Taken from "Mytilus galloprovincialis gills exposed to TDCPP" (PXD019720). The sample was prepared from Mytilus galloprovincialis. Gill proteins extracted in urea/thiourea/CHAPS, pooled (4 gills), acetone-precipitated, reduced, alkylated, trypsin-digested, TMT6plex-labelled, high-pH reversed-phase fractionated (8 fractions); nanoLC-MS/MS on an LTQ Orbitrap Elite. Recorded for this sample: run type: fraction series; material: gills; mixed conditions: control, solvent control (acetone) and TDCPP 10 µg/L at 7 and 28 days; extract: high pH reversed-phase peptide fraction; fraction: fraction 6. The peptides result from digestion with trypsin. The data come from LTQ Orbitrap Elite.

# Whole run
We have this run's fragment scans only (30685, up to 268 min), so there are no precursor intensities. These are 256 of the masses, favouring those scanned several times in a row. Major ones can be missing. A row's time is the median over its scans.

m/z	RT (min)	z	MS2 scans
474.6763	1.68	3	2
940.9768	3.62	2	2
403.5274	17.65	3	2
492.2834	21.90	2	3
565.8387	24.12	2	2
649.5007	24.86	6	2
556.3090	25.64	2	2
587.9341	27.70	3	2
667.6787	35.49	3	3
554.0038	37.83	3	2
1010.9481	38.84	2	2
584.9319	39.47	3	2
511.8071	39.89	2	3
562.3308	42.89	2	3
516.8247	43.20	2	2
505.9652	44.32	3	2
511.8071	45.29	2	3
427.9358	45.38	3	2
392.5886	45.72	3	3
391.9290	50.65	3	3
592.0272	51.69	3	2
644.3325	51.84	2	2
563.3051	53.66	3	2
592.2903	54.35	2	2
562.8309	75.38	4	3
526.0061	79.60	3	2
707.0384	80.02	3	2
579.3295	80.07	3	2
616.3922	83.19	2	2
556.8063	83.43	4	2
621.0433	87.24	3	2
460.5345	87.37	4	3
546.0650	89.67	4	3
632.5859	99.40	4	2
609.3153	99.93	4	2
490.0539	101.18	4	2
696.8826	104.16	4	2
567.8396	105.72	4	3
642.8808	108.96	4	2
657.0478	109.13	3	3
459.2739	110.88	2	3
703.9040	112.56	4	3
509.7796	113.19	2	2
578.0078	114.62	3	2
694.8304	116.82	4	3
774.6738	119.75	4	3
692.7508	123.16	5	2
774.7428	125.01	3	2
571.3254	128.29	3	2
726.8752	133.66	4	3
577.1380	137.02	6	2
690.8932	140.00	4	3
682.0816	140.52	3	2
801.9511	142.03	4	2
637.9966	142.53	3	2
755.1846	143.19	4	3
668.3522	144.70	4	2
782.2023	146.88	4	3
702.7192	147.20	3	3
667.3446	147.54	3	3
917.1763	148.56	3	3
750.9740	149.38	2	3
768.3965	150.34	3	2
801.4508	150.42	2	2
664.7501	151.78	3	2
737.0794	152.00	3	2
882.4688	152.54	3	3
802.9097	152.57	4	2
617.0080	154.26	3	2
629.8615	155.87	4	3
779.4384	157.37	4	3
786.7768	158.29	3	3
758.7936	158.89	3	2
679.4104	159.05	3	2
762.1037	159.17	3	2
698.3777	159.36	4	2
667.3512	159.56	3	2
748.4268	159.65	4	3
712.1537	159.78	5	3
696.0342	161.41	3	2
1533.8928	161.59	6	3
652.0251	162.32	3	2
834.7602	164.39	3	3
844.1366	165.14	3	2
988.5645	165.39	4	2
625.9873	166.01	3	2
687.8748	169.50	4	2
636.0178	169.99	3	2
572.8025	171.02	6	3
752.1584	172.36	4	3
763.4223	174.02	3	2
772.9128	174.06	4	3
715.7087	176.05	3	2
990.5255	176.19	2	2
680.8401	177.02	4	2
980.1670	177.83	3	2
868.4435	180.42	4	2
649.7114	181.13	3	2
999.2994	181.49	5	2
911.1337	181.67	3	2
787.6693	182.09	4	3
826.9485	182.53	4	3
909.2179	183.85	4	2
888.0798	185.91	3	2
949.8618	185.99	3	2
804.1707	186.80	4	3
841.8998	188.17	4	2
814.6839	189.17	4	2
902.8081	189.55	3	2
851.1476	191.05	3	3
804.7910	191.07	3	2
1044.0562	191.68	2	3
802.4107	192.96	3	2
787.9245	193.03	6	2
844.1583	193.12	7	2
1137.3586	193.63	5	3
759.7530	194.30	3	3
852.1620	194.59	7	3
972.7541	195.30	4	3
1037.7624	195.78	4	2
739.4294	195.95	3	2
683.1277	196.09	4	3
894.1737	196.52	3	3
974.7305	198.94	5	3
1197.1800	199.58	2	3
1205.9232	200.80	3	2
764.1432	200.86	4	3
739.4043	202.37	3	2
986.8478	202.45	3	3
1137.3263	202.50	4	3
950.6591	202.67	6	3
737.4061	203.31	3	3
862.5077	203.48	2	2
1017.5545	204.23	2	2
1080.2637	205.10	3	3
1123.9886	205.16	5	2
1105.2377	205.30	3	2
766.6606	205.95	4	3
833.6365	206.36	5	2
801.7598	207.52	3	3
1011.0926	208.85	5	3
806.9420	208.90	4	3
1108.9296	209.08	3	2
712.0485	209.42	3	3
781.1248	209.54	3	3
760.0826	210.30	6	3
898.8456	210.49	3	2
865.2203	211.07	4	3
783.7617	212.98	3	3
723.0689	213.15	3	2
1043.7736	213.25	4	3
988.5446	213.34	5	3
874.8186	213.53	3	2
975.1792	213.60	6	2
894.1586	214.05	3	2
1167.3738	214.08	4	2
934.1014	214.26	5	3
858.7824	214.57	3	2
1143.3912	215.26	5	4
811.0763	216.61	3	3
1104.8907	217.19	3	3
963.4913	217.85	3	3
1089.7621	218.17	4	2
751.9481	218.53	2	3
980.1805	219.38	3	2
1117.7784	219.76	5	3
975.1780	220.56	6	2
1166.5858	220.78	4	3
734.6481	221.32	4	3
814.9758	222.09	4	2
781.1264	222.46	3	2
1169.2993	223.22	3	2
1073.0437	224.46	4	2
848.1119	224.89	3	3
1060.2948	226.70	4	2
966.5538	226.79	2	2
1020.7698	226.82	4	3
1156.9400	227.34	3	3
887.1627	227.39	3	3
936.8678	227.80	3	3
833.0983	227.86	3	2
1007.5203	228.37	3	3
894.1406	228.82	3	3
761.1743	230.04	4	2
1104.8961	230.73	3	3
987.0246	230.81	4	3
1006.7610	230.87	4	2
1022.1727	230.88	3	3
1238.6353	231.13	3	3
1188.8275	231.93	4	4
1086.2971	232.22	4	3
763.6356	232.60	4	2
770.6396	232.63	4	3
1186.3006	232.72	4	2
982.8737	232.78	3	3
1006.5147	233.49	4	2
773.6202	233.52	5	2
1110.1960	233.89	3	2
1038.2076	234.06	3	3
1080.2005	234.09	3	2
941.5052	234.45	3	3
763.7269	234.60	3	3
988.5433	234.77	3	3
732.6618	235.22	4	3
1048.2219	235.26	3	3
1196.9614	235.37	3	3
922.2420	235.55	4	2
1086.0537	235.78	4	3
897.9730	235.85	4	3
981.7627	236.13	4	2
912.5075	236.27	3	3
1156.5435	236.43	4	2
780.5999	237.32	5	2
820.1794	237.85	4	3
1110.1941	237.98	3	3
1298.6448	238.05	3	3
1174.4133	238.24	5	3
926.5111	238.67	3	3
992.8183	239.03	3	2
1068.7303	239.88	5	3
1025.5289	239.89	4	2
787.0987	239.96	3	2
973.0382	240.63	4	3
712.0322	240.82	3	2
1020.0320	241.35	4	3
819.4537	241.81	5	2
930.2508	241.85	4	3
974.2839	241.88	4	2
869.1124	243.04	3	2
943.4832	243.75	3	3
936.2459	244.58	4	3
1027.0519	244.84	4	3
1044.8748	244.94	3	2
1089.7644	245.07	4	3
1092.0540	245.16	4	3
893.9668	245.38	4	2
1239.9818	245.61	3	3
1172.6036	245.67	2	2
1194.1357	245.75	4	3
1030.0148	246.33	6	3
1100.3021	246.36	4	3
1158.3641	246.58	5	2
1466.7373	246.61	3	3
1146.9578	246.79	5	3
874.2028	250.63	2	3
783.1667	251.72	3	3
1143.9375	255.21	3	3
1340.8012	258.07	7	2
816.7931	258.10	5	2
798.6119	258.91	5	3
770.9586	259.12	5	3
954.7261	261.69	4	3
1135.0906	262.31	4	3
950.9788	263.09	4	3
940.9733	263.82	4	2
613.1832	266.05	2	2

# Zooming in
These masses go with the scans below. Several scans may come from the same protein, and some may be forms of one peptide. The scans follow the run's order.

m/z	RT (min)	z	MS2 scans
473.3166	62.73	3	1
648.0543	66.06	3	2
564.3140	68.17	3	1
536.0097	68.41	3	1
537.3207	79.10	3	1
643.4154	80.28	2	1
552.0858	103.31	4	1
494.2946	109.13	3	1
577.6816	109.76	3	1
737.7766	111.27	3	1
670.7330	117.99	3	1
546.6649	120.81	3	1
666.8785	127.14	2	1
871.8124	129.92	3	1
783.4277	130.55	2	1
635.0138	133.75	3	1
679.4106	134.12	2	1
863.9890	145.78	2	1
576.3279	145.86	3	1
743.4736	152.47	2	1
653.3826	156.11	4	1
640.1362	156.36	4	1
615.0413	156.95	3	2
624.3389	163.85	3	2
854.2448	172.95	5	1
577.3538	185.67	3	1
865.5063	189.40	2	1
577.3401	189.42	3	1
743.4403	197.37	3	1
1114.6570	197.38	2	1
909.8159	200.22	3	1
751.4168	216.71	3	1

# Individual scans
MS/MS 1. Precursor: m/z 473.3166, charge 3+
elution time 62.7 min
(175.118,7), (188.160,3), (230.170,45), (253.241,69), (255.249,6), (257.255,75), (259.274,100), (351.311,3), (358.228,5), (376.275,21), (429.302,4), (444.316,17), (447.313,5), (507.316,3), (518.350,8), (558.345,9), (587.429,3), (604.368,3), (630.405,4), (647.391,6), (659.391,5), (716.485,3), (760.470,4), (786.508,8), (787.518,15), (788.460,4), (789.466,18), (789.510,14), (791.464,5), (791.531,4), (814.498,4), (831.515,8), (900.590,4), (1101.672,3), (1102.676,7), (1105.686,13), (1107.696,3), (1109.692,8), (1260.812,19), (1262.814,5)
Peak labels:
376.275 y1 +K(+229.16)
447.313 y2 +A
518.350 y3 +A
647.391 y4 +E
760.470 y5 +L
831.515 y6 +A
587.429 b1 +(+229.16)-K(+229.16)
900.590 b4 +ALE
429.302 y2-H2O
230.170 intact tag
Candidate sequences:
1. (+229.16)-K(+229.16)ALEAAK(+229.16): 45%
2. (+229.16)-K(+229.16)AIEAAK(+229.16): 45%
The I/L forms fit the peaks equally well.
From: Outer dynein arm-docking complex subunit 4 (MGAL_10B020476, A0A8B6DRX3)

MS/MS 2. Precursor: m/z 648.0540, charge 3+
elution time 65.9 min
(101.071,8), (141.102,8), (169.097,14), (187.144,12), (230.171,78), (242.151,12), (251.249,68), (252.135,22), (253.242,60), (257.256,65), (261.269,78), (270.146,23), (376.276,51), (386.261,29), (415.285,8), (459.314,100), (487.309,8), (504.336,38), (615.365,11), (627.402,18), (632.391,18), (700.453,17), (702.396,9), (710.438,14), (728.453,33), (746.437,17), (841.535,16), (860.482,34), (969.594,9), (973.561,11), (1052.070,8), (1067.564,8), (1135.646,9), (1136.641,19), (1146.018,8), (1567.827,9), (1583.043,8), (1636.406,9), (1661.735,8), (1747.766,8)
Peak labels:
376.276 y1 +K(+229.16)
504.336 y2 +Q
632.391 y3 +Q
746.437 y4 +N
860.482 y5 +N
973.561 y6 +L
459.314 b2 +TK(+229.16)
627.402 b4 +PA
728.453 b5 +T
841.535 b6 +I
969.594 b7 +Q
487.309 y2-NH3
615.365 y3-NH3
710.438 b5-H2O
700.453 a5
252.135 internal PAT-H2O
270.146 internal PAT
101.071 Imm-Q
230.171 intact tag
Candidate sequences:
1. TK(+229.16)PATIQLNNQQK(+229.16): 99%
From: Centrin-1 (MGAL_10B019251, A0A8B6H194)

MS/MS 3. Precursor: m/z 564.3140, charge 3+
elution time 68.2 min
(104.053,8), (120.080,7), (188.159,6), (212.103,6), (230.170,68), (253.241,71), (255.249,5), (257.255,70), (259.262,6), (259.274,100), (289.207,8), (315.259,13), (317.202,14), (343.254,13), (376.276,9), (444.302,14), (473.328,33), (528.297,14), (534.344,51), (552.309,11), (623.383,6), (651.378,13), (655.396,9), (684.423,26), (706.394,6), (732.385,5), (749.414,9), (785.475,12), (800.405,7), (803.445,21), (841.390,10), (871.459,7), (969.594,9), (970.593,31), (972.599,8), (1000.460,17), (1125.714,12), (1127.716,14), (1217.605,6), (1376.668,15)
Peak labels:
376.276 y1 +K(+229.16)
534.344 y3 +AS
706.394 y5 +GN(+0.98)
803.445 y6 +P
317.202 b1 +(+229.16)-S
528.297 b3 +PN
732.385 b5 +FG
871.459 b6-NH3
289.207 a1
120.080 Imm-F
230.170 intact tag
Candidate sequences:
1. (+229.16)-SPNFGRPGN(+0.98)ASK(+229.16): 98%
From: Myosin heavy chain (MHC, Q9U0S7)

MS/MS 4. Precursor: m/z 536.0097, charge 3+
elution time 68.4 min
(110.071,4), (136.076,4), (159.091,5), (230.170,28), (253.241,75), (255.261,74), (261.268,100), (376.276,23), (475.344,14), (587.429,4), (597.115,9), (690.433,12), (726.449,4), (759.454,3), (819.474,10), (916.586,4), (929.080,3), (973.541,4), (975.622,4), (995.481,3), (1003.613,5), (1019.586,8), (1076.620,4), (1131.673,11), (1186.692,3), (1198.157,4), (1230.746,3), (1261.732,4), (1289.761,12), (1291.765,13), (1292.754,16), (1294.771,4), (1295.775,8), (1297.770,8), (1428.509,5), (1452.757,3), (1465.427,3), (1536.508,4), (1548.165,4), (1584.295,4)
Peak labels:
376.276 y1 +K(+229.16)
475.344 y2 +V
690.433 y4 +SQ
819.474 y5 +E
1019.586 y7 +SL
587.429 b1 +(+229.16)-K(+229.16)
916.586 b4 +SLE
1003.613 b5 +S
1131.673 b6 +Q
1230.746 b7 +V
975.622 a5
230.170 intact tag
Candidate sequences:
1. (+229.16)-K(+229.16)SLESQVK(+229.16): 99%
From: Myosin heavy chain (MHC, Q9U0S7)

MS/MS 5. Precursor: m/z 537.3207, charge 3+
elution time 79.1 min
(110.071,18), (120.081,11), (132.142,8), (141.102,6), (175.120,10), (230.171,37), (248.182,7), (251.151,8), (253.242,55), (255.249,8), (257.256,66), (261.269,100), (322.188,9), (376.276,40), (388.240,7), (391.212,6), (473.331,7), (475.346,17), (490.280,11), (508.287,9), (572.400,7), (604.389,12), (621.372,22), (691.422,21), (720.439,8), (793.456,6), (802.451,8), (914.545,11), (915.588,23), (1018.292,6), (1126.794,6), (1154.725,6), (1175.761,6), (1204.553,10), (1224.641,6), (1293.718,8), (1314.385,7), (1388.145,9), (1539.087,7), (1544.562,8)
Peak labels:
376.276 y1 +K(+229.16)
475.346 y2 +V
604.389 y3 +E
691.422 y4 +S
251.151 b2 +LH
322.188 b3 +A
508.287 b5 +SV
621.372 b6 +L
720.439 b7 +V
802.451 y5-NH3
391.212 b4-H2O
490.280 b5-H2O
110.071 Imm-H
230.171 intact tag
Candidate sequences:
1. LHASVLVAQSEVK(+229.16): 99%
From: Outer dynein arm-docking complex subunit 4 (MGAL_10B020476, A0A8B6DRX3)

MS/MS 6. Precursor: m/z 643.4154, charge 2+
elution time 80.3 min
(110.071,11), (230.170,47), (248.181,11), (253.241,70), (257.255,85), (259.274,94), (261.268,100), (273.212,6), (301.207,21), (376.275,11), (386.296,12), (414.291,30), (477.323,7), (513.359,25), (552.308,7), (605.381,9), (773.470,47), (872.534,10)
Peak labels:
376.275 y1 +K(+229.16)
477.323 y2 +T
605.381 y3 +Q
773.470 y5 +PA
872.534 y6 +V
301.207 b1 +(+229.16)-A
414.291 b2 +I
513.359 b3 +V
273.212 a1
386.296 a2
230.170 intact tag
Candidate sequences:
1. (+229.16)-AIVPAQTK(+229.16): 99%
From: a variant or close relative of hydroxymethylglutaryl-CoA lyase (MGAL_10B074837, A0A8B6BYN4)

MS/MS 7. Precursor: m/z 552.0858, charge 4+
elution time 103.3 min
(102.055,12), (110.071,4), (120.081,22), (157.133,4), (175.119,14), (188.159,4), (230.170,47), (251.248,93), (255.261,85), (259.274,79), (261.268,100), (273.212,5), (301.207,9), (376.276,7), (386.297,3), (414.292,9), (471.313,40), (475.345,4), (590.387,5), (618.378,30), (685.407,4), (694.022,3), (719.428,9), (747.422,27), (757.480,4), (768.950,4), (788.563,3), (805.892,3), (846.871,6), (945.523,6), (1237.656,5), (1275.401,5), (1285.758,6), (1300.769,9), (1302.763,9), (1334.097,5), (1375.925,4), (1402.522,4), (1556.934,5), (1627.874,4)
Peak labels:
175.119 y1 +R
301.207 b1 +(+229.16)-A
414.292 b2 +L
471.313 b3 +G
618.378 b4 +F
747.422 b5 +E
945.523 b7 +PT
757.480 y4-NH3
1285.758 b8-NH3
273.212 a1
386.297 a2
590.387 a4
719.428 a5
685.407 internal EPTK(+229.16)
102.055 Imm-E
120.081 Imm-F
230.170 intact tag
Candidate sequences:
1. (+229.16)-ALGFEPTK(+229.16)EELK(+229.16)R: 99%
From: Centrin-1 (MGAL_10B019251, A0A8B6H194)

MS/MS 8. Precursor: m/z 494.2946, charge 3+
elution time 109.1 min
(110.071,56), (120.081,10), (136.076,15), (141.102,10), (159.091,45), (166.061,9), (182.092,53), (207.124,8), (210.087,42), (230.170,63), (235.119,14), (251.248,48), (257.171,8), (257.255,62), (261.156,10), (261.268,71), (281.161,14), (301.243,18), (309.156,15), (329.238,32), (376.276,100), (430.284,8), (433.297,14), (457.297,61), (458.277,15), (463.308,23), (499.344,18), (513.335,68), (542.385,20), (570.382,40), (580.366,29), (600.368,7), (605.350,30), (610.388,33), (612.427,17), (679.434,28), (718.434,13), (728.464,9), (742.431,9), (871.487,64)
Peak labels:
376.276 y1 +K(+229.16)
513.335 y2 +H
257.171 y2^2
610.388 y3 +P
329.238 b1 +(+229.16)-V
457.297 b2 +Q
570.382 b3 +L
871.487 b5 +WD
301.243 a1
542.385 a3
207.124 internal PH-CO
235.119 internal PH
110.071 Imm-H
159.091 Imm-W
230.170 intact tag
Candidate sequences:
1. (+229.16)-VQLWDPHK(+229.16): 99%
From: NADH dehydrogenase [ubiquinone] 1 beta subcomplex subunit 4 (MGAL_10B013006, A0A8B6D1E5)

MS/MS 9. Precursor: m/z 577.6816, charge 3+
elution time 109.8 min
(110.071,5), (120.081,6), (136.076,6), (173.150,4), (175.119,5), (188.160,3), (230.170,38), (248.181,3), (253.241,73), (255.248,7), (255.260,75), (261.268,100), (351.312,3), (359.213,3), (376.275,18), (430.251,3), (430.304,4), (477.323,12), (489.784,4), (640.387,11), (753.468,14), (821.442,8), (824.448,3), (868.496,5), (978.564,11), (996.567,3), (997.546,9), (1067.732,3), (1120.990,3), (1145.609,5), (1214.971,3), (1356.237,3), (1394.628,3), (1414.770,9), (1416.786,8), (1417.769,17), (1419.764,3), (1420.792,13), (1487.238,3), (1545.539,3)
Peak labels:
376.275 y1 +K(+229.16)
477.323 y2 +T
640.387 y3 +Y
753.468 y4 +L
868.496 y5 +D
997.546 y6 +E
978.564 b4
489.784 b4^2
120.081 Imm-F
136.076 Imm-Y
230.170 intact tag
Candidate sequences:
1. (+229.16)-K(+229.16)FEDLYTK(+229.16): 99%
From: Partitioning defective protein 6 (MGAL_10B061622, A0A8B6F0G8)

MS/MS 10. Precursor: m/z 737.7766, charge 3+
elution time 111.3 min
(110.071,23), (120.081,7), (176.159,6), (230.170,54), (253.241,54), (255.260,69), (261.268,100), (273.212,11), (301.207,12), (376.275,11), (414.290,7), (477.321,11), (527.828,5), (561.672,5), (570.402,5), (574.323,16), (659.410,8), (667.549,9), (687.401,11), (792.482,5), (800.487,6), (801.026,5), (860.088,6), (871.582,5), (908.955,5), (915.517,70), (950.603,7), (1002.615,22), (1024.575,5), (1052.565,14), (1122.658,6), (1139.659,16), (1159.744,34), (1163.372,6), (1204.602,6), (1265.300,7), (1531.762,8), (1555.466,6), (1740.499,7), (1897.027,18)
Peak labels:
376.275 y1 +K(+229.16)
477.321 y2 +T
1159.744 y6
301.207 b1 +(+229.16)-A
414.290 b2 +I
574.323 b3 +C(+57.02)
687.401 b4 +I
800.487 b5 +L
915.517 b6 +D
1052.565 b7 +H
273.212 a1
659.410 a4
1024.575 a7
110.071 Imm-H
230.170 intact tag
Candidate sequences:
1. (+229.16)-AIC(+57.02)ILDHPIK(+229.16)DTK(+229.16): 99%
From: Rab GDP dissociation inhibitor (MGAL_10B006587, A0A8B6BG90)

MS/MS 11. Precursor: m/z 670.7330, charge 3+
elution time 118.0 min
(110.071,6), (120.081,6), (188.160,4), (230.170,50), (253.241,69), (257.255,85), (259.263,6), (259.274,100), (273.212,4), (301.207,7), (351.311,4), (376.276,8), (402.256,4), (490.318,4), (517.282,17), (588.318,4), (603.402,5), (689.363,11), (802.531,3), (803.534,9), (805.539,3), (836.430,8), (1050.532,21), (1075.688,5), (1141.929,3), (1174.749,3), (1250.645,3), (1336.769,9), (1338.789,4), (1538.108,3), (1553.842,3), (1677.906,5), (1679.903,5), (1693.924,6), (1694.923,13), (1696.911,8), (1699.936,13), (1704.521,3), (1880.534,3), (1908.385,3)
Peak labels:
376.276 y1 +K(+229.16)
490.318 y2 +N
603.402 y3 +L
1075.688 y5 +DK(+229.16)
1174.749 y6 +V
301.207 b1 +(+229.16)-A
402.256 b2 +T
517.282 b3 +D
588.318 b4 +A
689.363 b5 +T
836.430 b6 +F
1050.532 b8 +VD
273.212 a1
120.081 Imm-F
230.170 intact tag
Candidate sequences:
1. (+229.16)-ATDATFVDK(+229.16)LNK(+229.16): 99%
From: Uncharacterized protein (MGAL_10B086313, A0A8B6H7L9)

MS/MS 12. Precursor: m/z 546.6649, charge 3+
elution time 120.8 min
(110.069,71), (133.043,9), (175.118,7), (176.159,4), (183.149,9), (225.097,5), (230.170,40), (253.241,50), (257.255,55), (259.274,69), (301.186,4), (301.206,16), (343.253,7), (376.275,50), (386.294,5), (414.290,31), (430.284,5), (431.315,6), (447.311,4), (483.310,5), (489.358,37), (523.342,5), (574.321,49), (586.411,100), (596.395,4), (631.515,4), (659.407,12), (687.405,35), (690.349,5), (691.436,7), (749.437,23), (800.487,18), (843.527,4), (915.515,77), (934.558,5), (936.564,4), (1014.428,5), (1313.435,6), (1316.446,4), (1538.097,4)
Relative to scan 10, this peptide measures about 573.34 Da lighter. Shared peaks include that scan's b1, b2, b3, b4, b5, b6 and y1. Moved by the same mass: scan 10's y6 to 586.411 (y3 here).
Peak labels:
376.275 y1 +K(+229.16)
489.358 y2 +I
586.411 y3 +P
301.206 b1 +(+229.16)-A
414.290 b2 +I
574.321 b3 +C(+57.02)
687.405 b4 +I
800.487 b5 +L
915.515 b6 +D
934.558 y6-NH3
386.294 a2
659.407 a4
110.069 Imm-H
133.043 Imm-C(cam)
230.170 intact tag
Candidate sequences:
1. (+229.16)-AIC(+57.02)ILDHPIK(+229.16): 99%
From: Rab GDP dissociation inhibitor (MGAL_10B006587, A0A8B6BG90)

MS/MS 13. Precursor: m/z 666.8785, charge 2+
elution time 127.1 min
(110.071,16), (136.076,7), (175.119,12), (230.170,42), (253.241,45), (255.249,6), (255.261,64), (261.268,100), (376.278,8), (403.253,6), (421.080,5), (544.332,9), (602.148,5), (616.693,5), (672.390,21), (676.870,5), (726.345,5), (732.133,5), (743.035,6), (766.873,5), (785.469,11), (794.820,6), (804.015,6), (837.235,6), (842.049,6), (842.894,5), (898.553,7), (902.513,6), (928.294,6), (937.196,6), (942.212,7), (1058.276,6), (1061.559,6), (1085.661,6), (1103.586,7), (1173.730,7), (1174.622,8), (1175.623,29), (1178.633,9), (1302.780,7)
Peak labels:
175.119 y1 +R
902.513 y7
544.332 b3 +(+229.16)-NSL
672.390 b4 +Q
785.469 b5 +I
898.553 b6 +L
403.253 a2
230.170 intact tag
Candidate sequences:
1. (+229.16)-NSLQILMER: 90%
From: Uncharacterized protein (MGAL_10B086313, A0A8B6H7L9)

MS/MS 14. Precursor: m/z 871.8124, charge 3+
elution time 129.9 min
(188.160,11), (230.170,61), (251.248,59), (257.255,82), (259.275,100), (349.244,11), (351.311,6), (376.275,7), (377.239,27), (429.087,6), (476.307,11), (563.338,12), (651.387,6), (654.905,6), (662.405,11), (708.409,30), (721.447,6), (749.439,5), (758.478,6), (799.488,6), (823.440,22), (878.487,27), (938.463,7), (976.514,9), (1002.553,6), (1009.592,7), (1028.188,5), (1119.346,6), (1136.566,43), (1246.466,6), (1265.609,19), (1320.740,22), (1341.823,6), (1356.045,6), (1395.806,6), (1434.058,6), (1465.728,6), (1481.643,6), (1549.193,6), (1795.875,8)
Peak labels:
376.275 y1 +K(+229.16)
651.387 y4 +STS
708.409 y5 +G
823.440 y6 +D
938.463 y7 +D
1136.566 y9 +PT
1265.609 y10 +E
976.514 y14^2
377.239 b1 +(+229.16)-F
476.307 b2 +V
563.338 b3 +S
662.405 b4 +V
749.439 b5 +S
878.487 b6 +E
349.244 a1
721.447 a5
230.170 intact tag
Candidate sequences:
1. (+229.16)-FVSVSELK(+229.16)EPTDDGSTSK(+229.16): 99%
From: Rab GDP dissociation inhibitor (MGAL_10B006587, A0A8B6BG90)

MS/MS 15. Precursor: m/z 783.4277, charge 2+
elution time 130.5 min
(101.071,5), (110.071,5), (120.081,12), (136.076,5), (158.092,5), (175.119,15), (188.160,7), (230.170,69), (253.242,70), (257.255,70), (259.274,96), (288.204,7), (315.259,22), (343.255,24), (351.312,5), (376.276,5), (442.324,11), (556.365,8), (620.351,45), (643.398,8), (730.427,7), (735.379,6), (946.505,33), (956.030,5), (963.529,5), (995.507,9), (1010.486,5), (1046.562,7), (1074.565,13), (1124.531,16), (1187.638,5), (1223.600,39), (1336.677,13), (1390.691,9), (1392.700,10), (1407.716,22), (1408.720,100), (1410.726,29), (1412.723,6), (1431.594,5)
Peak labels:
175.119 y1 +R
620.351 y5
735.379 y6 +D
1010.486 y9 +SST
1124.531 y10 +N
1223.600 y11 +V
343.255 b1 +(+229.16)-L
442.324 b2 +V
556.365 b3 +N
643.398 b4 +S
730.427 b5 +S
946.505 b7 +TD
1074.565 b8 +Q
1187.638 b9 +L
158.092 y1-NH3
315.259 a1
1046.562 a8
101.071 Imm-Q
120.081 Imm-F
230.170 intact tag
Candidate sequences:
1. (+229.16)-LVNSSTDQLFGR: 99%
From: Cilia- and flagella-associated protein 61 N-terminal domain-containing protein (MGAL_10B091724, A0A8B6H434)

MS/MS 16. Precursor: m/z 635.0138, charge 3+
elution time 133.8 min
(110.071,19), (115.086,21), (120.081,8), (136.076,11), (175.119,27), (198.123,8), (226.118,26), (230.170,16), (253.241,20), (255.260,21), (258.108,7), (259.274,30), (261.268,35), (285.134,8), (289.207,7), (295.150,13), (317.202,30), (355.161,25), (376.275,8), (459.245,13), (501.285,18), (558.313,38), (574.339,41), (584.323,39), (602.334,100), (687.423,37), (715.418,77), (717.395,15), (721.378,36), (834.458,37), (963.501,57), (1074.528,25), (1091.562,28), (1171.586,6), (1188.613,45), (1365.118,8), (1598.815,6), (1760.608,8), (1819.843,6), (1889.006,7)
Peak labels:
175.119 y1 +R
459.245 y3 +FH
558.313 y4 +V
721.378 y5 +Y
834.458 y6 +L
963.501 y7 +E
1091.562 y8 +Q
1188.613 y9 +P
317.202 b1 +(+229.16)-S
501.285 b3 +PS
602.334 b4 +T
715.418 b5 +L
295.150 y2-NH3
1074.528 y8-NH3
1171.586 y9-NH3
584.323 b4-H2O
289.207 a1
574.339 a4
687.423 a5
198.123 internal PQ-CO
226.118 internal PQ
258.108 internal QE
285.134 internal FH
355.161 internal PQE
110.071 Imm-H
120.081 Imm-F
136.076 Imm-Y
230.170 intact tag
Candidate sequences:
1. (+229.16)-SPSTLPQELYVFHR: 99%
From: Cilia- and flagella-associated protein 61 N-terminal domain-containing protein (MGAL_10B091724, A0A8B6H434)

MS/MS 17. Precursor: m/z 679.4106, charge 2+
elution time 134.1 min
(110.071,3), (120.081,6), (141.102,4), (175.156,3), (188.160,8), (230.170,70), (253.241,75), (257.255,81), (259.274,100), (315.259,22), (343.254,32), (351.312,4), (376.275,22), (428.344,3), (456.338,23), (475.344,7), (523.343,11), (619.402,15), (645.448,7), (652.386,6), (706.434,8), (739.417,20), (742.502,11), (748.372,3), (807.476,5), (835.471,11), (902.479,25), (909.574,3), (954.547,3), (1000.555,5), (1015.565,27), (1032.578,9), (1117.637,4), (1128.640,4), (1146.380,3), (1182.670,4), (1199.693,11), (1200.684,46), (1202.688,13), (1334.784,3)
Peak labels:
376.275 y1 +K(+229.16)
523.343 y2 +F
652.386 y3 +E
739.417 y4 +S
902.479 y5 +Y
1015.565 y6 +I
343.254 b1 +(+229.16)-I
456.338 b2 +I
619.402 b3 +Y
706.434 b4 +S
835.471 b5 +E
315.259 a1
428.344 a2
807.476 a5
120.081 Imm-F
230.170 intact tag
Candidate sequences:
1. (+229.16)-IIYSEFK(+229.16): 98%
From: Myosin heavy chain (MHC, Q9U0S7)

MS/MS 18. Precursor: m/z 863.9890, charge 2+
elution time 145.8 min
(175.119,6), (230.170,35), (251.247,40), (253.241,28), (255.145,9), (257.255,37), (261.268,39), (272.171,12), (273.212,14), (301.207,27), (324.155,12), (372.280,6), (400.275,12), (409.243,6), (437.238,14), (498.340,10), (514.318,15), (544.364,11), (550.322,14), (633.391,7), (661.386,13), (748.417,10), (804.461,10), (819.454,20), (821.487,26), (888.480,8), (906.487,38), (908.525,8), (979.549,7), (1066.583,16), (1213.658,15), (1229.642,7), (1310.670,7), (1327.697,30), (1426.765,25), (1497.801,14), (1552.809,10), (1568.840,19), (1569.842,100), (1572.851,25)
Peak labels:
175.119 y1 +R
272.171 y2 +P
498.340 y4 +II
821.487 y7 +PPE
908.525 y8 +S
979.549 y9 +A
1066.583 y10 +S
1213.658 y11 +F
1327.697 y12 +N
1426.765 y13 +V
301.207 b1 +(+229.16)-A
400.275 b2 +V
514.318 b3 +N
661.386 b4 +F
748.417 b5 +S
819.454 b6 +A
906.487 b7 +S
1229.642 b10 +PPE
255.145 y2-NH3
804.461 y7-NH3
1310.670 y12-NH3
888.480 b7-H2O
273.212 a1
372.280 a2
633.391 a4
324.155 internal PPE
437.238 internal PPEI
550.322 internal PPEII
230.170 intact tag
Candidate sequences:
1. (+229.16)-AVNFSASPPEIIPR: 99%
From: Uncharacterized protein (MGAL_10B072946, A0A8B6GGX9)

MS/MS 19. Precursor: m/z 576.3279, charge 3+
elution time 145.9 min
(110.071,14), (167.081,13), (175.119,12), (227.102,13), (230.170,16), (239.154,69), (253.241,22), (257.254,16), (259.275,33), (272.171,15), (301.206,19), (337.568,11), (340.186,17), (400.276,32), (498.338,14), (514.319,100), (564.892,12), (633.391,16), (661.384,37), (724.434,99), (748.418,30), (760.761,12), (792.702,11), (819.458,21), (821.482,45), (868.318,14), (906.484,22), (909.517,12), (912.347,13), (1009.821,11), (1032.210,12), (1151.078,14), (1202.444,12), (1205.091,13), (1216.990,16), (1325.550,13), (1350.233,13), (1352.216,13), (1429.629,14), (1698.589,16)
Same neutral mass as scan 18, in a different charge state and at about the same time. Shared peaks include scan 18's b4, b5, b6, b7, y1, y2, y4 and y7.
Peak labels:
175.119 y1 +R
272.171 y2 +P
498.338 y4 +II
724.434 y6 +PE
821.482 y7 +P
301.206 b1 +(+229.16)-A
400.276 b2 +V
514.319 b3 +N
661.384 b4 +F
748.418 b5 +S
819.458 b6 +A
906.484 b7 +S
633.391 a4
227.102 internal PE
340.186 internal PEI
230.170 intact tag
Candidate sequences:
1. (+229.16)-AVNFSASPPEIIPR: 99%
From: Uncharacterized protein (MGAL_10B072946, A0A8B6GGX9)

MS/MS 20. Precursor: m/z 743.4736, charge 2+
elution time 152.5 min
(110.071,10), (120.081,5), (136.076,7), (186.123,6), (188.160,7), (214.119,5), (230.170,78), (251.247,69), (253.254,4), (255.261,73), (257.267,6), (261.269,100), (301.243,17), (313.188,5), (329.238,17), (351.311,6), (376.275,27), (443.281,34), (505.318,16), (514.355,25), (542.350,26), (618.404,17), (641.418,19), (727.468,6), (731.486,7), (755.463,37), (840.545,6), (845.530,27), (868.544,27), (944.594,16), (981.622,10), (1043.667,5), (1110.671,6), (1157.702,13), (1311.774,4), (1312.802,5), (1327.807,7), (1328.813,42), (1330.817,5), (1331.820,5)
Peak labels:
376.275 y1 +K(+229.16)
505.318 y2 +E
618.404 y3 +I
731.486 y4 +L
845.530 y5 +N
944.594 y6 +V
1043.667 y7 +V
1157.702 y8 +N
329.238 b1 +(+229.16)-V
443.281 b2 +N
542.350 b3 +V
641.418 b4 +V
755.463 b5 +N
868.544 b6 +L
981.622 b7 +I
1110.671 b8 +E
301.243 a1
514.355 a3
727.468 a5
840.545 a6
186.123 internal NV-CO
214.119 internal NV
313.188 internal NVV
230.170 intact tag
Candidate sequences:
1. (+229.16)-VNVVNLIEK(+229.16): 99%
From: Cilia- and flagella-associated protein 61 N-terminal domain-containing protein (MGAL_10B091724, A0A8B6H434)

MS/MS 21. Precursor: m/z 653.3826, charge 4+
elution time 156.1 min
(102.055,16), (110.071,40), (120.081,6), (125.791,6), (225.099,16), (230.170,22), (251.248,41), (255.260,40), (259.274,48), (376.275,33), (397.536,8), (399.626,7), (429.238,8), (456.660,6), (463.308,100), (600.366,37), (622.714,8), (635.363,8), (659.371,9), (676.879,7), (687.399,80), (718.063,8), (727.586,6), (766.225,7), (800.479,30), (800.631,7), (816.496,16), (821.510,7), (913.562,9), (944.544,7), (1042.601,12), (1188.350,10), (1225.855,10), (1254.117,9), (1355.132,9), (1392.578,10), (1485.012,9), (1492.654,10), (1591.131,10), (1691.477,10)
Peak labels:
376.275 y1 +K(+229.16)
463.308 y2 +S
600.366 y3 +H
687.399 y4 +S
800.479 y5 +L
1042.601 y7 +EL
816.496 b3 +(+229.16)-NK(+229.16)D
635.363 b7^2
676.879 b8-H2O^2
225.099 internal SH
102.055 Imm-E
110.071 Imm-H
230.170 intact tag
Candidate sequences:
1. (+229.16)-NK(+229.16)DPINETVVELLSHSK(+229.16): 99%
From: Myosin heavy chain (MHC, Q9U0S7)

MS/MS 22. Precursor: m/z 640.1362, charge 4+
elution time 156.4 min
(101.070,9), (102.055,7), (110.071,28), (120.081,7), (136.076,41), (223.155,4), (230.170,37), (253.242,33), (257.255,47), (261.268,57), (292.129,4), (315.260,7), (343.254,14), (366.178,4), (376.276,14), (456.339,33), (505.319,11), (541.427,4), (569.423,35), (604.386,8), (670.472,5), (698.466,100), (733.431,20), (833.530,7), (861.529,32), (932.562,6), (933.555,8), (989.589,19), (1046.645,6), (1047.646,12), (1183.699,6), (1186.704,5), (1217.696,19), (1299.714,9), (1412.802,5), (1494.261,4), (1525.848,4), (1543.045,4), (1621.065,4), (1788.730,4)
Peak labels:
376.276 y1 +K(+229.16)
505.319 y2 +E
604.386 y3 +V
733.431 y4 +E
343.254 b1 +(+229.16)-I
456.339 b2 +L
569.423 b3 +L
698.466 b4 +E
861.529 b5 +Y
989.589 b6 +Q
1217.696 b8 +LD
315.260 a1
541.427 a3
670.472 a4
833.530 a5
292.129 internal YQ
366.178 internal LDH
101.070 Imm-Q
102.055 Imm-E
110.071 Imm-H
136.076 Imm-Y
230.170 intact tag
Candidate sequences:
1. (+229.16)-ILLEYQLDHLK(+229.16)EVEK(+229.16): 99%
From: Fragile X mental retardation protein (MGAL_10B073588, A0A8B6G7G7)

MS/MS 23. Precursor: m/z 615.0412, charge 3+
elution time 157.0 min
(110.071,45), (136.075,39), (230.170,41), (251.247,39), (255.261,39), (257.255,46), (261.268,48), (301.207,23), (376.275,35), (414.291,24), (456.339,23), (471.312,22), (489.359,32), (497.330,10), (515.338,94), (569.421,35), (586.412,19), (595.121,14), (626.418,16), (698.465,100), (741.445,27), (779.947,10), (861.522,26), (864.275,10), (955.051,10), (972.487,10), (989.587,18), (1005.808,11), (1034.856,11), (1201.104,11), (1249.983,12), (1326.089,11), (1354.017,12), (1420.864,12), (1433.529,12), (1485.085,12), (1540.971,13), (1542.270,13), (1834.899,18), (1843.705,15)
Relative to scan 22, the neutral mass is about 714.41 Da lighter. Recurring here: scan 22's b2, b3, b4, b5, b6 and y1.
Peak labels:
376.275 y1 +K(+229.16)
489.359 y2 +L
626.418 y3 +H
741.445 y4 +D
456.339 b2 +(+229.16)-IL
569.421 b3 +L
698.465 b4 +E
861.522 b5 +Y
989.587 b6 +Q
110.071 Imm-H
136.075 Imm-Y
230.170 intact tag
Candidate sequences:
1. (+229.16)-ILLEYQLDHLK(+229.16): 99%
From: Fragile X mental retardation protein (MGAL_10B073588, A0A8B6G7G7)

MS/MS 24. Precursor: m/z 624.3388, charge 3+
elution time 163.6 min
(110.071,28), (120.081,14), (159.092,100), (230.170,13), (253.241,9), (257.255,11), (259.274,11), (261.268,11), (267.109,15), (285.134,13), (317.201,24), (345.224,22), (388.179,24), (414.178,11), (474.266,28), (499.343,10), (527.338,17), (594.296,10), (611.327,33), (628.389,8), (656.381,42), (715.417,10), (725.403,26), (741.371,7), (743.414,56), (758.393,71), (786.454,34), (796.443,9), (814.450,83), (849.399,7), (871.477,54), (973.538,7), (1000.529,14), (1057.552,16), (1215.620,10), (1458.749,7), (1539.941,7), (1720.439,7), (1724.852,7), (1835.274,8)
Peak labels:
345.224 y3 +IGR
474.266 y4 +E
611.327 y5 +H
758.393 y6 +F
871.477 y7 +L
1057.552 y8 +W
1215.620 y10 +SA
317.201 b1 +(+229.16)-S
527.338 b3 +PL
656.381 b4 +E
743.414 b5 +S
814.450 b6 +A
1000.529 b7 +W
594.296 y5-NH3
741.371 y6-NH3
725.403 b5-H2O
796.443 b6-H2O
499.343 a3
628.389 a4
715.417 a5
786.454 a6
267.109 internal HE
285.134 internal FH
414.178 internal FHE
110.071 Imm-H
120.081 Imm-F
159.092 Imm-W
230.170 intact tag
Candidate sequences:
1. (+229.16)-SPLESAWLFHEIGR: 99%
From: Outer dynein arm-docking complex subunit 4 (MGAL_10B020476, A0A8B6DRX3)

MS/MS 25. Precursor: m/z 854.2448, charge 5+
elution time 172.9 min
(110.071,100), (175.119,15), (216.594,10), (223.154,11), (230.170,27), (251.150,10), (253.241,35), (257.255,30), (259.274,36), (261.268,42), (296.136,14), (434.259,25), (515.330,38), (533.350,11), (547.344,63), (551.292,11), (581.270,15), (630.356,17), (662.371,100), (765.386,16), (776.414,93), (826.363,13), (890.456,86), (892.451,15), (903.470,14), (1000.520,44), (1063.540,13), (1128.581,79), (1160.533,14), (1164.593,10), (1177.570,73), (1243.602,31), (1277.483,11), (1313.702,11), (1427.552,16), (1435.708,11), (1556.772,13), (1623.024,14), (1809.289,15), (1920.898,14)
Peak labels:
175.119 y1 +R
515.330 y4 +LIN
630.356 y5 +D
903.470 y7 +C(+57.02)L
1000.520 y8 +P
1128.581 y9 +Q
1243.602 y10 +D
1164.593 y17^2
434.259 b2 +(+229.16)-FG
547.344 b3 +L
662.371 b4 +D
776.414 b5 +N
890.456 b6 +N
1177.570 b9 +TAD
1160.533 b9-NH3
223.154 internal LH-CO
251.150 internal LH
296.136 internal TGH
110.071 Imm-H
230.170 intact tag
Candidate sequences:
1. (+229.16)-FGLDNNTADVTGHALALHLNEAYK(+229.16)DQPC(+57.02)LDLINR: 90%
From: Rab GDP dissociation inhibitor (MGAL_10B006587, A0A8B6BG90)

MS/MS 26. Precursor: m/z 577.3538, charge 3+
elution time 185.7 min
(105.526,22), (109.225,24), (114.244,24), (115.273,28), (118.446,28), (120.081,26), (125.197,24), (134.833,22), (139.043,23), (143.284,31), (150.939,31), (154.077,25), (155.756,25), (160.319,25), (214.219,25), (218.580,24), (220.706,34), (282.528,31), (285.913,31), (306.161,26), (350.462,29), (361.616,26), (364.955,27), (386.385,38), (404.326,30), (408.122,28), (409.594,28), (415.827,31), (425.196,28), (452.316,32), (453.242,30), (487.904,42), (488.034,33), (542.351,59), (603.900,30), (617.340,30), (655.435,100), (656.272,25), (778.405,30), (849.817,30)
Peak labels:
778.405 y5
542.351 b4
655.435 b5 +L
Candidate sequences:
1. (+229.16)-AVAALLAITDADK(+229.16): 90%
From: Cullin-associated NEDD8-dissociated protein 1 (MGAL_10B048999, A0A8B6GZC3)

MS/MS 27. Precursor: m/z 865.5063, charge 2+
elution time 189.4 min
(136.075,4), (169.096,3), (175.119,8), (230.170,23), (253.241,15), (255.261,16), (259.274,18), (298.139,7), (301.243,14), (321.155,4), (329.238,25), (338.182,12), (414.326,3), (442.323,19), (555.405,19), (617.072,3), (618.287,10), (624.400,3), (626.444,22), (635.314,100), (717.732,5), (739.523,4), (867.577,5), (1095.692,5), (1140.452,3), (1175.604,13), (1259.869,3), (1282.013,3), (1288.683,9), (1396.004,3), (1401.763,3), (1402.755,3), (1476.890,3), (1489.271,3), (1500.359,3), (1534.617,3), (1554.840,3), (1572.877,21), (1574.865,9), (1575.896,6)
Peak labels:
175.119 y1 +R
338.182 y2 +Y
635.314 y5 +PAE
1175.604 y10
1288.683 y11 +L
1401.763 y12 +L
329.238 b1 +(+229.16)-V
442.323 b2 +L
555.405 b3 +L
626.444 b4 +A
739.523 b5 +L
867.577 b6 +Q
1095.692 b8 +LD
321.155 y2-NH3
618.287 y5-NH3
301.243 a1
414.326 a2
169.096 internal PA
298.139 internal PAE
136.075 Imm-Y
230.170 intact tag
1402.755 y12 13C
Candidate sequences:
1. (+229.16)-VLLALQLDPAEYR: 99%
From: Myosin heavy chain (MHC, Q9U0S7)

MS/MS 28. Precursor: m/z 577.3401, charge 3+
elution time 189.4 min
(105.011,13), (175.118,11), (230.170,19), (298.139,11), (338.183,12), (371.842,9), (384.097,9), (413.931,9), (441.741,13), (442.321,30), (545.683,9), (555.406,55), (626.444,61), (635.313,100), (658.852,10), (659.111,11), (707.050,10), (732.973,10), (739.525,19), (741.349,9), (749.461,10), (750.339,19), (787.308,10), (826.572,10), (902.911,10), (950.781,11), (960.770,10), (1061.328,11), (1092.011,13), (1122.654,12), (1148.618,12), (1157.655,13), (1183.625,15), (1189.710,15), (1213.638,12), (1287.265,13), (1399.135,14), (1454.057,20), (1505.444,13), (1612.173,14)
Same neutral mass as scan 27, in a different charge state and at about the same time. Recurring here: scan 27's b2, b3, b4, b5, y1, y2 and y5.
Peak labels:
175.118 y1 +R
338.183 y2 +Y
635.313 y5 +PAE
750.339 y6 +D
442.321 b2 +(+229.16)-VL
555.406 b3 +L
626.444 b4 +A
739.525 b5 +L
298.139 internal PAE
230.170 intact tag
Candidate sequences:
1. (+229.16)-VLLALQLDPAEYR: 99%
From: Myosin heavy chain (MHC, Q9U0S7)

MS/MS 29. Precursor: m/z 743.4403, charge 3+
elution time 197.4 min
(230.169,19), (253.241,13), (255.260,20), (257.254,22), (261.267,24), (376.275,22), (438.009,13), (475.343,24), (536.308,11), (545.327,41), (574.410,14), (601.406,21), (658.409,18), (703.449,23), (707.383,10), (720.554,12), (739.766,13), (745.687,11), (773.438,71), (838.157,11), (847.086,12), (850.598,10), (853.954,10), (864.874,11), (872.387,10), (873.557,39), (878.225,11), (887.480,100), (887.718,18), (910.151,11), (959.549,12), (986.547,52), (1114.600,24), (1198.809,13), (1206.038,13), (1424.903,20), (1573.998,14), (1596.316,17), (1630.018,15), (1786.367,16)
Peak labels:
376.275 y1 +K(+229.16)
475.343 y2 +V
574.410 y3 +V
703.449 y4 +E
873.557 y6 +GL
545.327 b3 +(+229.16)-APF
658.409 b4 +I
773.438 b5 +D
887.480 b6 +N
986.547 b7 +V
1114.600 b8 +Q
230.169 intact tag
Candidate sequences:
1. (+229.16)-APFIDNVQQLGLEVVK(+229.16): 99%
From: Twinfilin (MGAL_10B039668, A0A8B6C4B5)

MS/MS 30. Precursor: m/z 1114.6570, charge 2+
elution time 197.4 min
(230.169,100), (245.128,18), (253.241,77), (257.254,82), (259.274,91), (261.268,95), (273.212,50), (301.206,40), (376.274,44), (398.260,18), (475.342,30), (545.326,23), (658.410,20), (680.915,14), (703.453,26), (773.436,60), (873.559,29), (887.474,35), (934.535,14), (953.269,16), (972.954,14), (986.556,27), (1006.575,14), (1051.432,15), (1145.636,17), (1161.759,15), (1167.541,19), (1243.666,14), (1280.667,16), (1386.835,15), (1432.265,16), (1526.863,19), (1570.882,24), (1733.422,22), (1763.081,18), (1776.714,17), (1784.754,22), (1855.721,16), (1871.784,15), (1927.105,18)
Same neutral mass as scan 29, at another charge and at about the same time. Recurring here: scan 29's b4, b5, b6, b7, y1, y2, y4 and y6.
Peak labels:
376.274 y1 +K(+229.16)
475.342 y2 +V
703.453 y4 +EV
873.559 y6 +GL
1570.882 y12
301.206 b1 +(+229.16)-A
398.260 b2 +P
545.326 b3 +F
658.410 b4 +I
773.436 b5 +D
887.474 b6 +N
986.556 b7 +V
273.212 a1
230.169 intact tag
Candidate sequences:
1. (+229.16)-APFIDNVQQLGLEVVK(+229.16): 99%
From: Twinfilin (MGAL_10B039668, A0A8B6C4B5)

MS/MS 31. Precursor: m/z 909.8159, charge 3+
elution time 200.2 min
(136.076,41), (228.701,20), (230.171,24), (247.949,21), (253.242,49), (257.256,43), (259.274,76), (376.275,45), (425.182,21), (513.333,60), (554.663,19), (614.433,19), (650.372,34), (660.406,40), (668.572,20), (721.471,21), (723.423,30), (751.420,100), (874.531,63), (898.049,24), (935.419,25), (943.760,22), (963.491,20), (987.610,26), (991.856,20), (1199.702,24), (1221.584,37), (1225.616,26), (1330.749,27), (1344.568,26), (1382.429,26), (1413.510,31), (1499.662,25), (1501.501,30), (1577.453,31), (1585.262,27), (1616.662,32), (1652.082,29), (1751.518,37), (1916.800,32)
Peak labels:
376.275 y1 +K(+229.16)
513.333 y2 +H
660.406 y3 +F
874.531 y5 +TL
987.610 y6 +I
650.372 b4
751.420 b5 +T
963.491 b7 +PD
1221.584 b9 +EE
1499.662 b11 +YD
723.423 a5
136.076 Imm-Y
230.171 intact tag
Candidate sequences:
1. (+229.16)-SIGYTPDEEYDQLITLFHK(+229.16): 99%
From: aralkylamine N-acetyltransferase (MGAL_10B090245, A0A8B6CE05)

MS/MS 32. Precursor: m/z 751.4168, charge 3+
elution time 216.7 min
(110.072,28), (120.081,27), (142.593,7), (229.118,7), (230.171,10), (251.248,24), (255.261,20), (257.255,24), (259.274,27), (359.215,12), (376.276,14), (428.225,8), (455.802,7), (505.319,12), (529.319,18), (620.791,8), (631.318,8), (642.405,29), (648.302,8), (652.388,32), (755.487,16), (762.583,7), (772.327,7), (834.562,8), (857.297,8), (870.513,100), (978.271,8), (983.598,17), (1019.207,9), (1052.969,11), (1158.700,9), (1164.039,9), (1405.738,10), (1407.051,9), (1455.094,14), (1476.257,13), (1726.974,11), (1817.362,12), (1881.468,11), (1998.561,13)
Peak labels:
376.276 y1 +K(+229.16)
505.319 y2 +E
652.388 y3 +F
359.215 b1 +(+229.16)-E
529.319 b3 +IG
642.405 b4 +I
755.487 b5 +L
870.513 b6 +D
983.598 b7 +I
229.118 internal LD
110.072 Imm-H
120.081 Imm-F
230.171 intact tag
Candidate sequences:
1. (+229.16)-EIGILDIFGFEHFEK(+229.16): 99%
From: Uncharacterized protein (MGAL_10B086313, A0A8B6H7L9)

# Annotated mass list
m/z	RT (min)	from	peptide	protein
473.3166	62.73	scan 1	(+229.16)-K(+229.16)ALEAAK(+229.16) (I or L uncertain)	Outer dynein arm-docking complex subunit 4 (A0A8B6DRX3)
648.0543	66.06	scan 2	TK(+229.16)PATIQLNNQQK(+229.16)	Centrin-1 (A0A8B6H194)
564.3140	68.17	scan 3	(+229.16)-SPNFGRPGN(+0.98)ASK(+229.16)	MHC
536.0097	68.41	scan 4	(+229.16)-K(+229.16)SLESQVK(+229.16)	MHC
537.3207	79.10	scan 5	LHASVLVAQSEVK(+229.16)	Outer dynein arm-docking complex subunit 4 (A0A8B6DRX3)
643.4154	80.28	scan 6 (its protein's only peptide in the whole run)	(+229.16)-AIVPAQTK(+229.16)	a variant or close relative of hydroxymethylglutaryl-CoA lyase (A0A8B6BYN4) (rests on one peptide)
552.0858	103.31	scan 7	(+229.16)-ALGFEPTK(+229.16)EELK(+229.16)R	Centrin-1 (A0A8B6H194)
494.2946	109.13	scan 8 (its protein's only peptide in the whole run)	(+229.16)-VQLWDPHK(+229.16)	NADH dehydrogenase [ubiquinone] 1 beta subcomplex subunit 4 (A0A8B6D1E5) (rests on one peptide)
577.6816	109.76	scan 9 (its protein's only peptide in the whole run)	(+229.16)-K(+229.16)FEDLYTK(+229.16)	Partitioning defective protein 6 (A0A8B6F0G8) (rests on one peptide)
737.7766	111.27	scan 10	(+229.16)-AIC(+57.02)ILDHPIK(+229.16)DTK(+229.16)	Rab GDP dissociation inhibitor (A0A8B6BG90)
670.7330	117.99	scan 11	(+229.16)-ATDATFVDK(+229.16)LNK(+229.16)	Uncharacterized protein (A0A8B6H7L9)
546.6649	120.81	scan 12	(+229.16)-AIC(+57.02)ILDHPIK(+229.16)	Rab GDP dissociation inhibitor (A0A8B6BG90)
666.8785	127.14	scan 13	(+229.16)-NSLQILMER	Uncharacterized protein (A0A8B6H7L9)
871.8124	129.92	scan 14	(+229.16)-FVSVSELK(+229.16)EPTDDGSTSK(+229.16)	Rab GDP dissociation inhibitor (A0A8B6BG90)
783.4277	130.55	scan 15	(+229.16)-LVNSSTDQLFGR	Cilia- and flagella-associated protein 61 N-terminal domain-containing protein (A0A8B6H434)
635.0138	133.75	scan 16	(+229.16)-SPSTLPQELYVFHR	Cilia- and flagella-associated protein 61 N-terminal domain-containing protein (A0A8B6H434)
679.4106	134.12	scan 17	(+229.16)-IIYSEFK(+229.16)	MHC
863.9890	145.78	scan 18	(+229.16)-AVNFSASPPEIIPR	Uncharacterized protein (A0A8B6GGX9)
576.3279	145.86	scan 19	(+229.16)-AVNFSASPPEIIPR	Uncharacterized protein (A0A8B6GGX9)
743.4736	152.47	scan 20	(+229.16)-VNVVNLIEK(+229.16)	Cilia- and flagella-associated protein 61 N-terminal domain-containing protein (A0A8B6H434)
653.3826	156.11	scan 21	(+229.16)-NK(+229.16)DPINETVVELLSHSK(+229.16)	MHC
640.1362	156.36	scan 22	(+229.16)-ILLEYQLDHLK(+229.16)EVEK(+229.16)	Fragile X mental retardation protein (A0A8B6G7G7)
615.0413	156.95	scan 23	(+229.16)-ILLEYQLDHLK(+229.16)	Fragile X mental retardation protein (A0A8B6G7G7)
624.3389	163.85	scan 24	(+229.16)-SPLESAWLFHEIGR	Outer dynein arm-docking complex subunit 4 (A0A8B6DRX3)
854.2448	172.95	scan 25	(+229.16)-FGLDNNTADVTGHALALHLNEAYK(+229.16)DQPC(+57.02)LDLINR	Rab GDP dissociation inhibitor (A0A8B6BG90)
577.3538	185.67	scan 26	(+229.16)-AVAALLAITDADK(+229.16)	Cullin-associated NEDD8-dissociated protein 1 (A0A8B6GZC3)
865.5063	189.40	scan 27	(+229.16)-VLLALQLDPAEYR	MHC
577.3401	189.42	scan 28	(+229.16)-VLLALQLDPAEYR	MHC
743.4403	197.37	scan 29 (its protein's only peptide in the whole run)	(+229.16)-APFIDNVQQLGLEVVK(+229.16)	Twinfilin (A0A8B6C4B5) (rests on one peptide)
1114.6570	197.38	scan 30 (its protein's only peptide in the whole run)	(+229.16)-APFIDNVQQLGLEVVK(+229.16)	Twinfilin (A0A8B6C4B5) (rests on one peptide)
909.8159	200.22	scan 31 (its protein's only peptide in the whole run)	(+229.16)-SIGYTPDEEYDQLITLFHK(+229.16)	aralkylamine N-acetyltransferase (A0A8B6CE05) (rests on one peptide)
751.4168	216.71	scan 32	(+229.16)-EIGILDIFGFEHFEK(+229.16)	Uncharacterized protein (A0A8B6H7L9)

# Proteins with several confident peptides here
- Scans 1, 5 and 24: 3 peptides of Outer dynein arm-docking complex subunit 4 (MGAL_10B020476, A0A8B6DRX3). These scans cover residues 415-428, 445-451 and 460-472 of its 674 residues.
- Scans 2 and 7: 2 peptides of Centrin-1 (MGAL_10B019251, A0A8B6H194). These scans cover residues 6-18 and 47-59 of its 171 residues.
- Scans 3, 4, 17, 21, 27 and 28: 5 peptides of Myosin heavy chain (MHC, Q9U0S7). These scans cover residues 327-338, 365-381, 478-484, 509-521 and 1548-1555 of its 1705 residues.
- Scans 10, 12, 14 and 25: 4 peptides of Rab GDP dissociation inhibitor (MGAL_10B006587, A0A8B6BG90). These scans cover residues 174-207, 299-311 and 379-396 of its 440 residues.
- Scans 11, 13 and 32: 3 peptides of Uncharacterized protein (MGAL_10B086313, A0A8B6H7L9). These scans cover residues 375-389, 462-473 and 580-588 of its 1097 residues.
- Scans 15, 16 and 20: 3 peptides of Cilia- and flagella-associated protein 61 N-terminal domain-containing protein (MGAL_10B091724, A0A8B6H434). These scans cover residues 30-50 and 481-494 of its 499 residues.
- Scans 22 and 23: 2 peptides of Fragile X mental retardation protein (MGAL_10B073588, A0A8B6G7G7). These scans cover residues 356-370 of its 681 residues.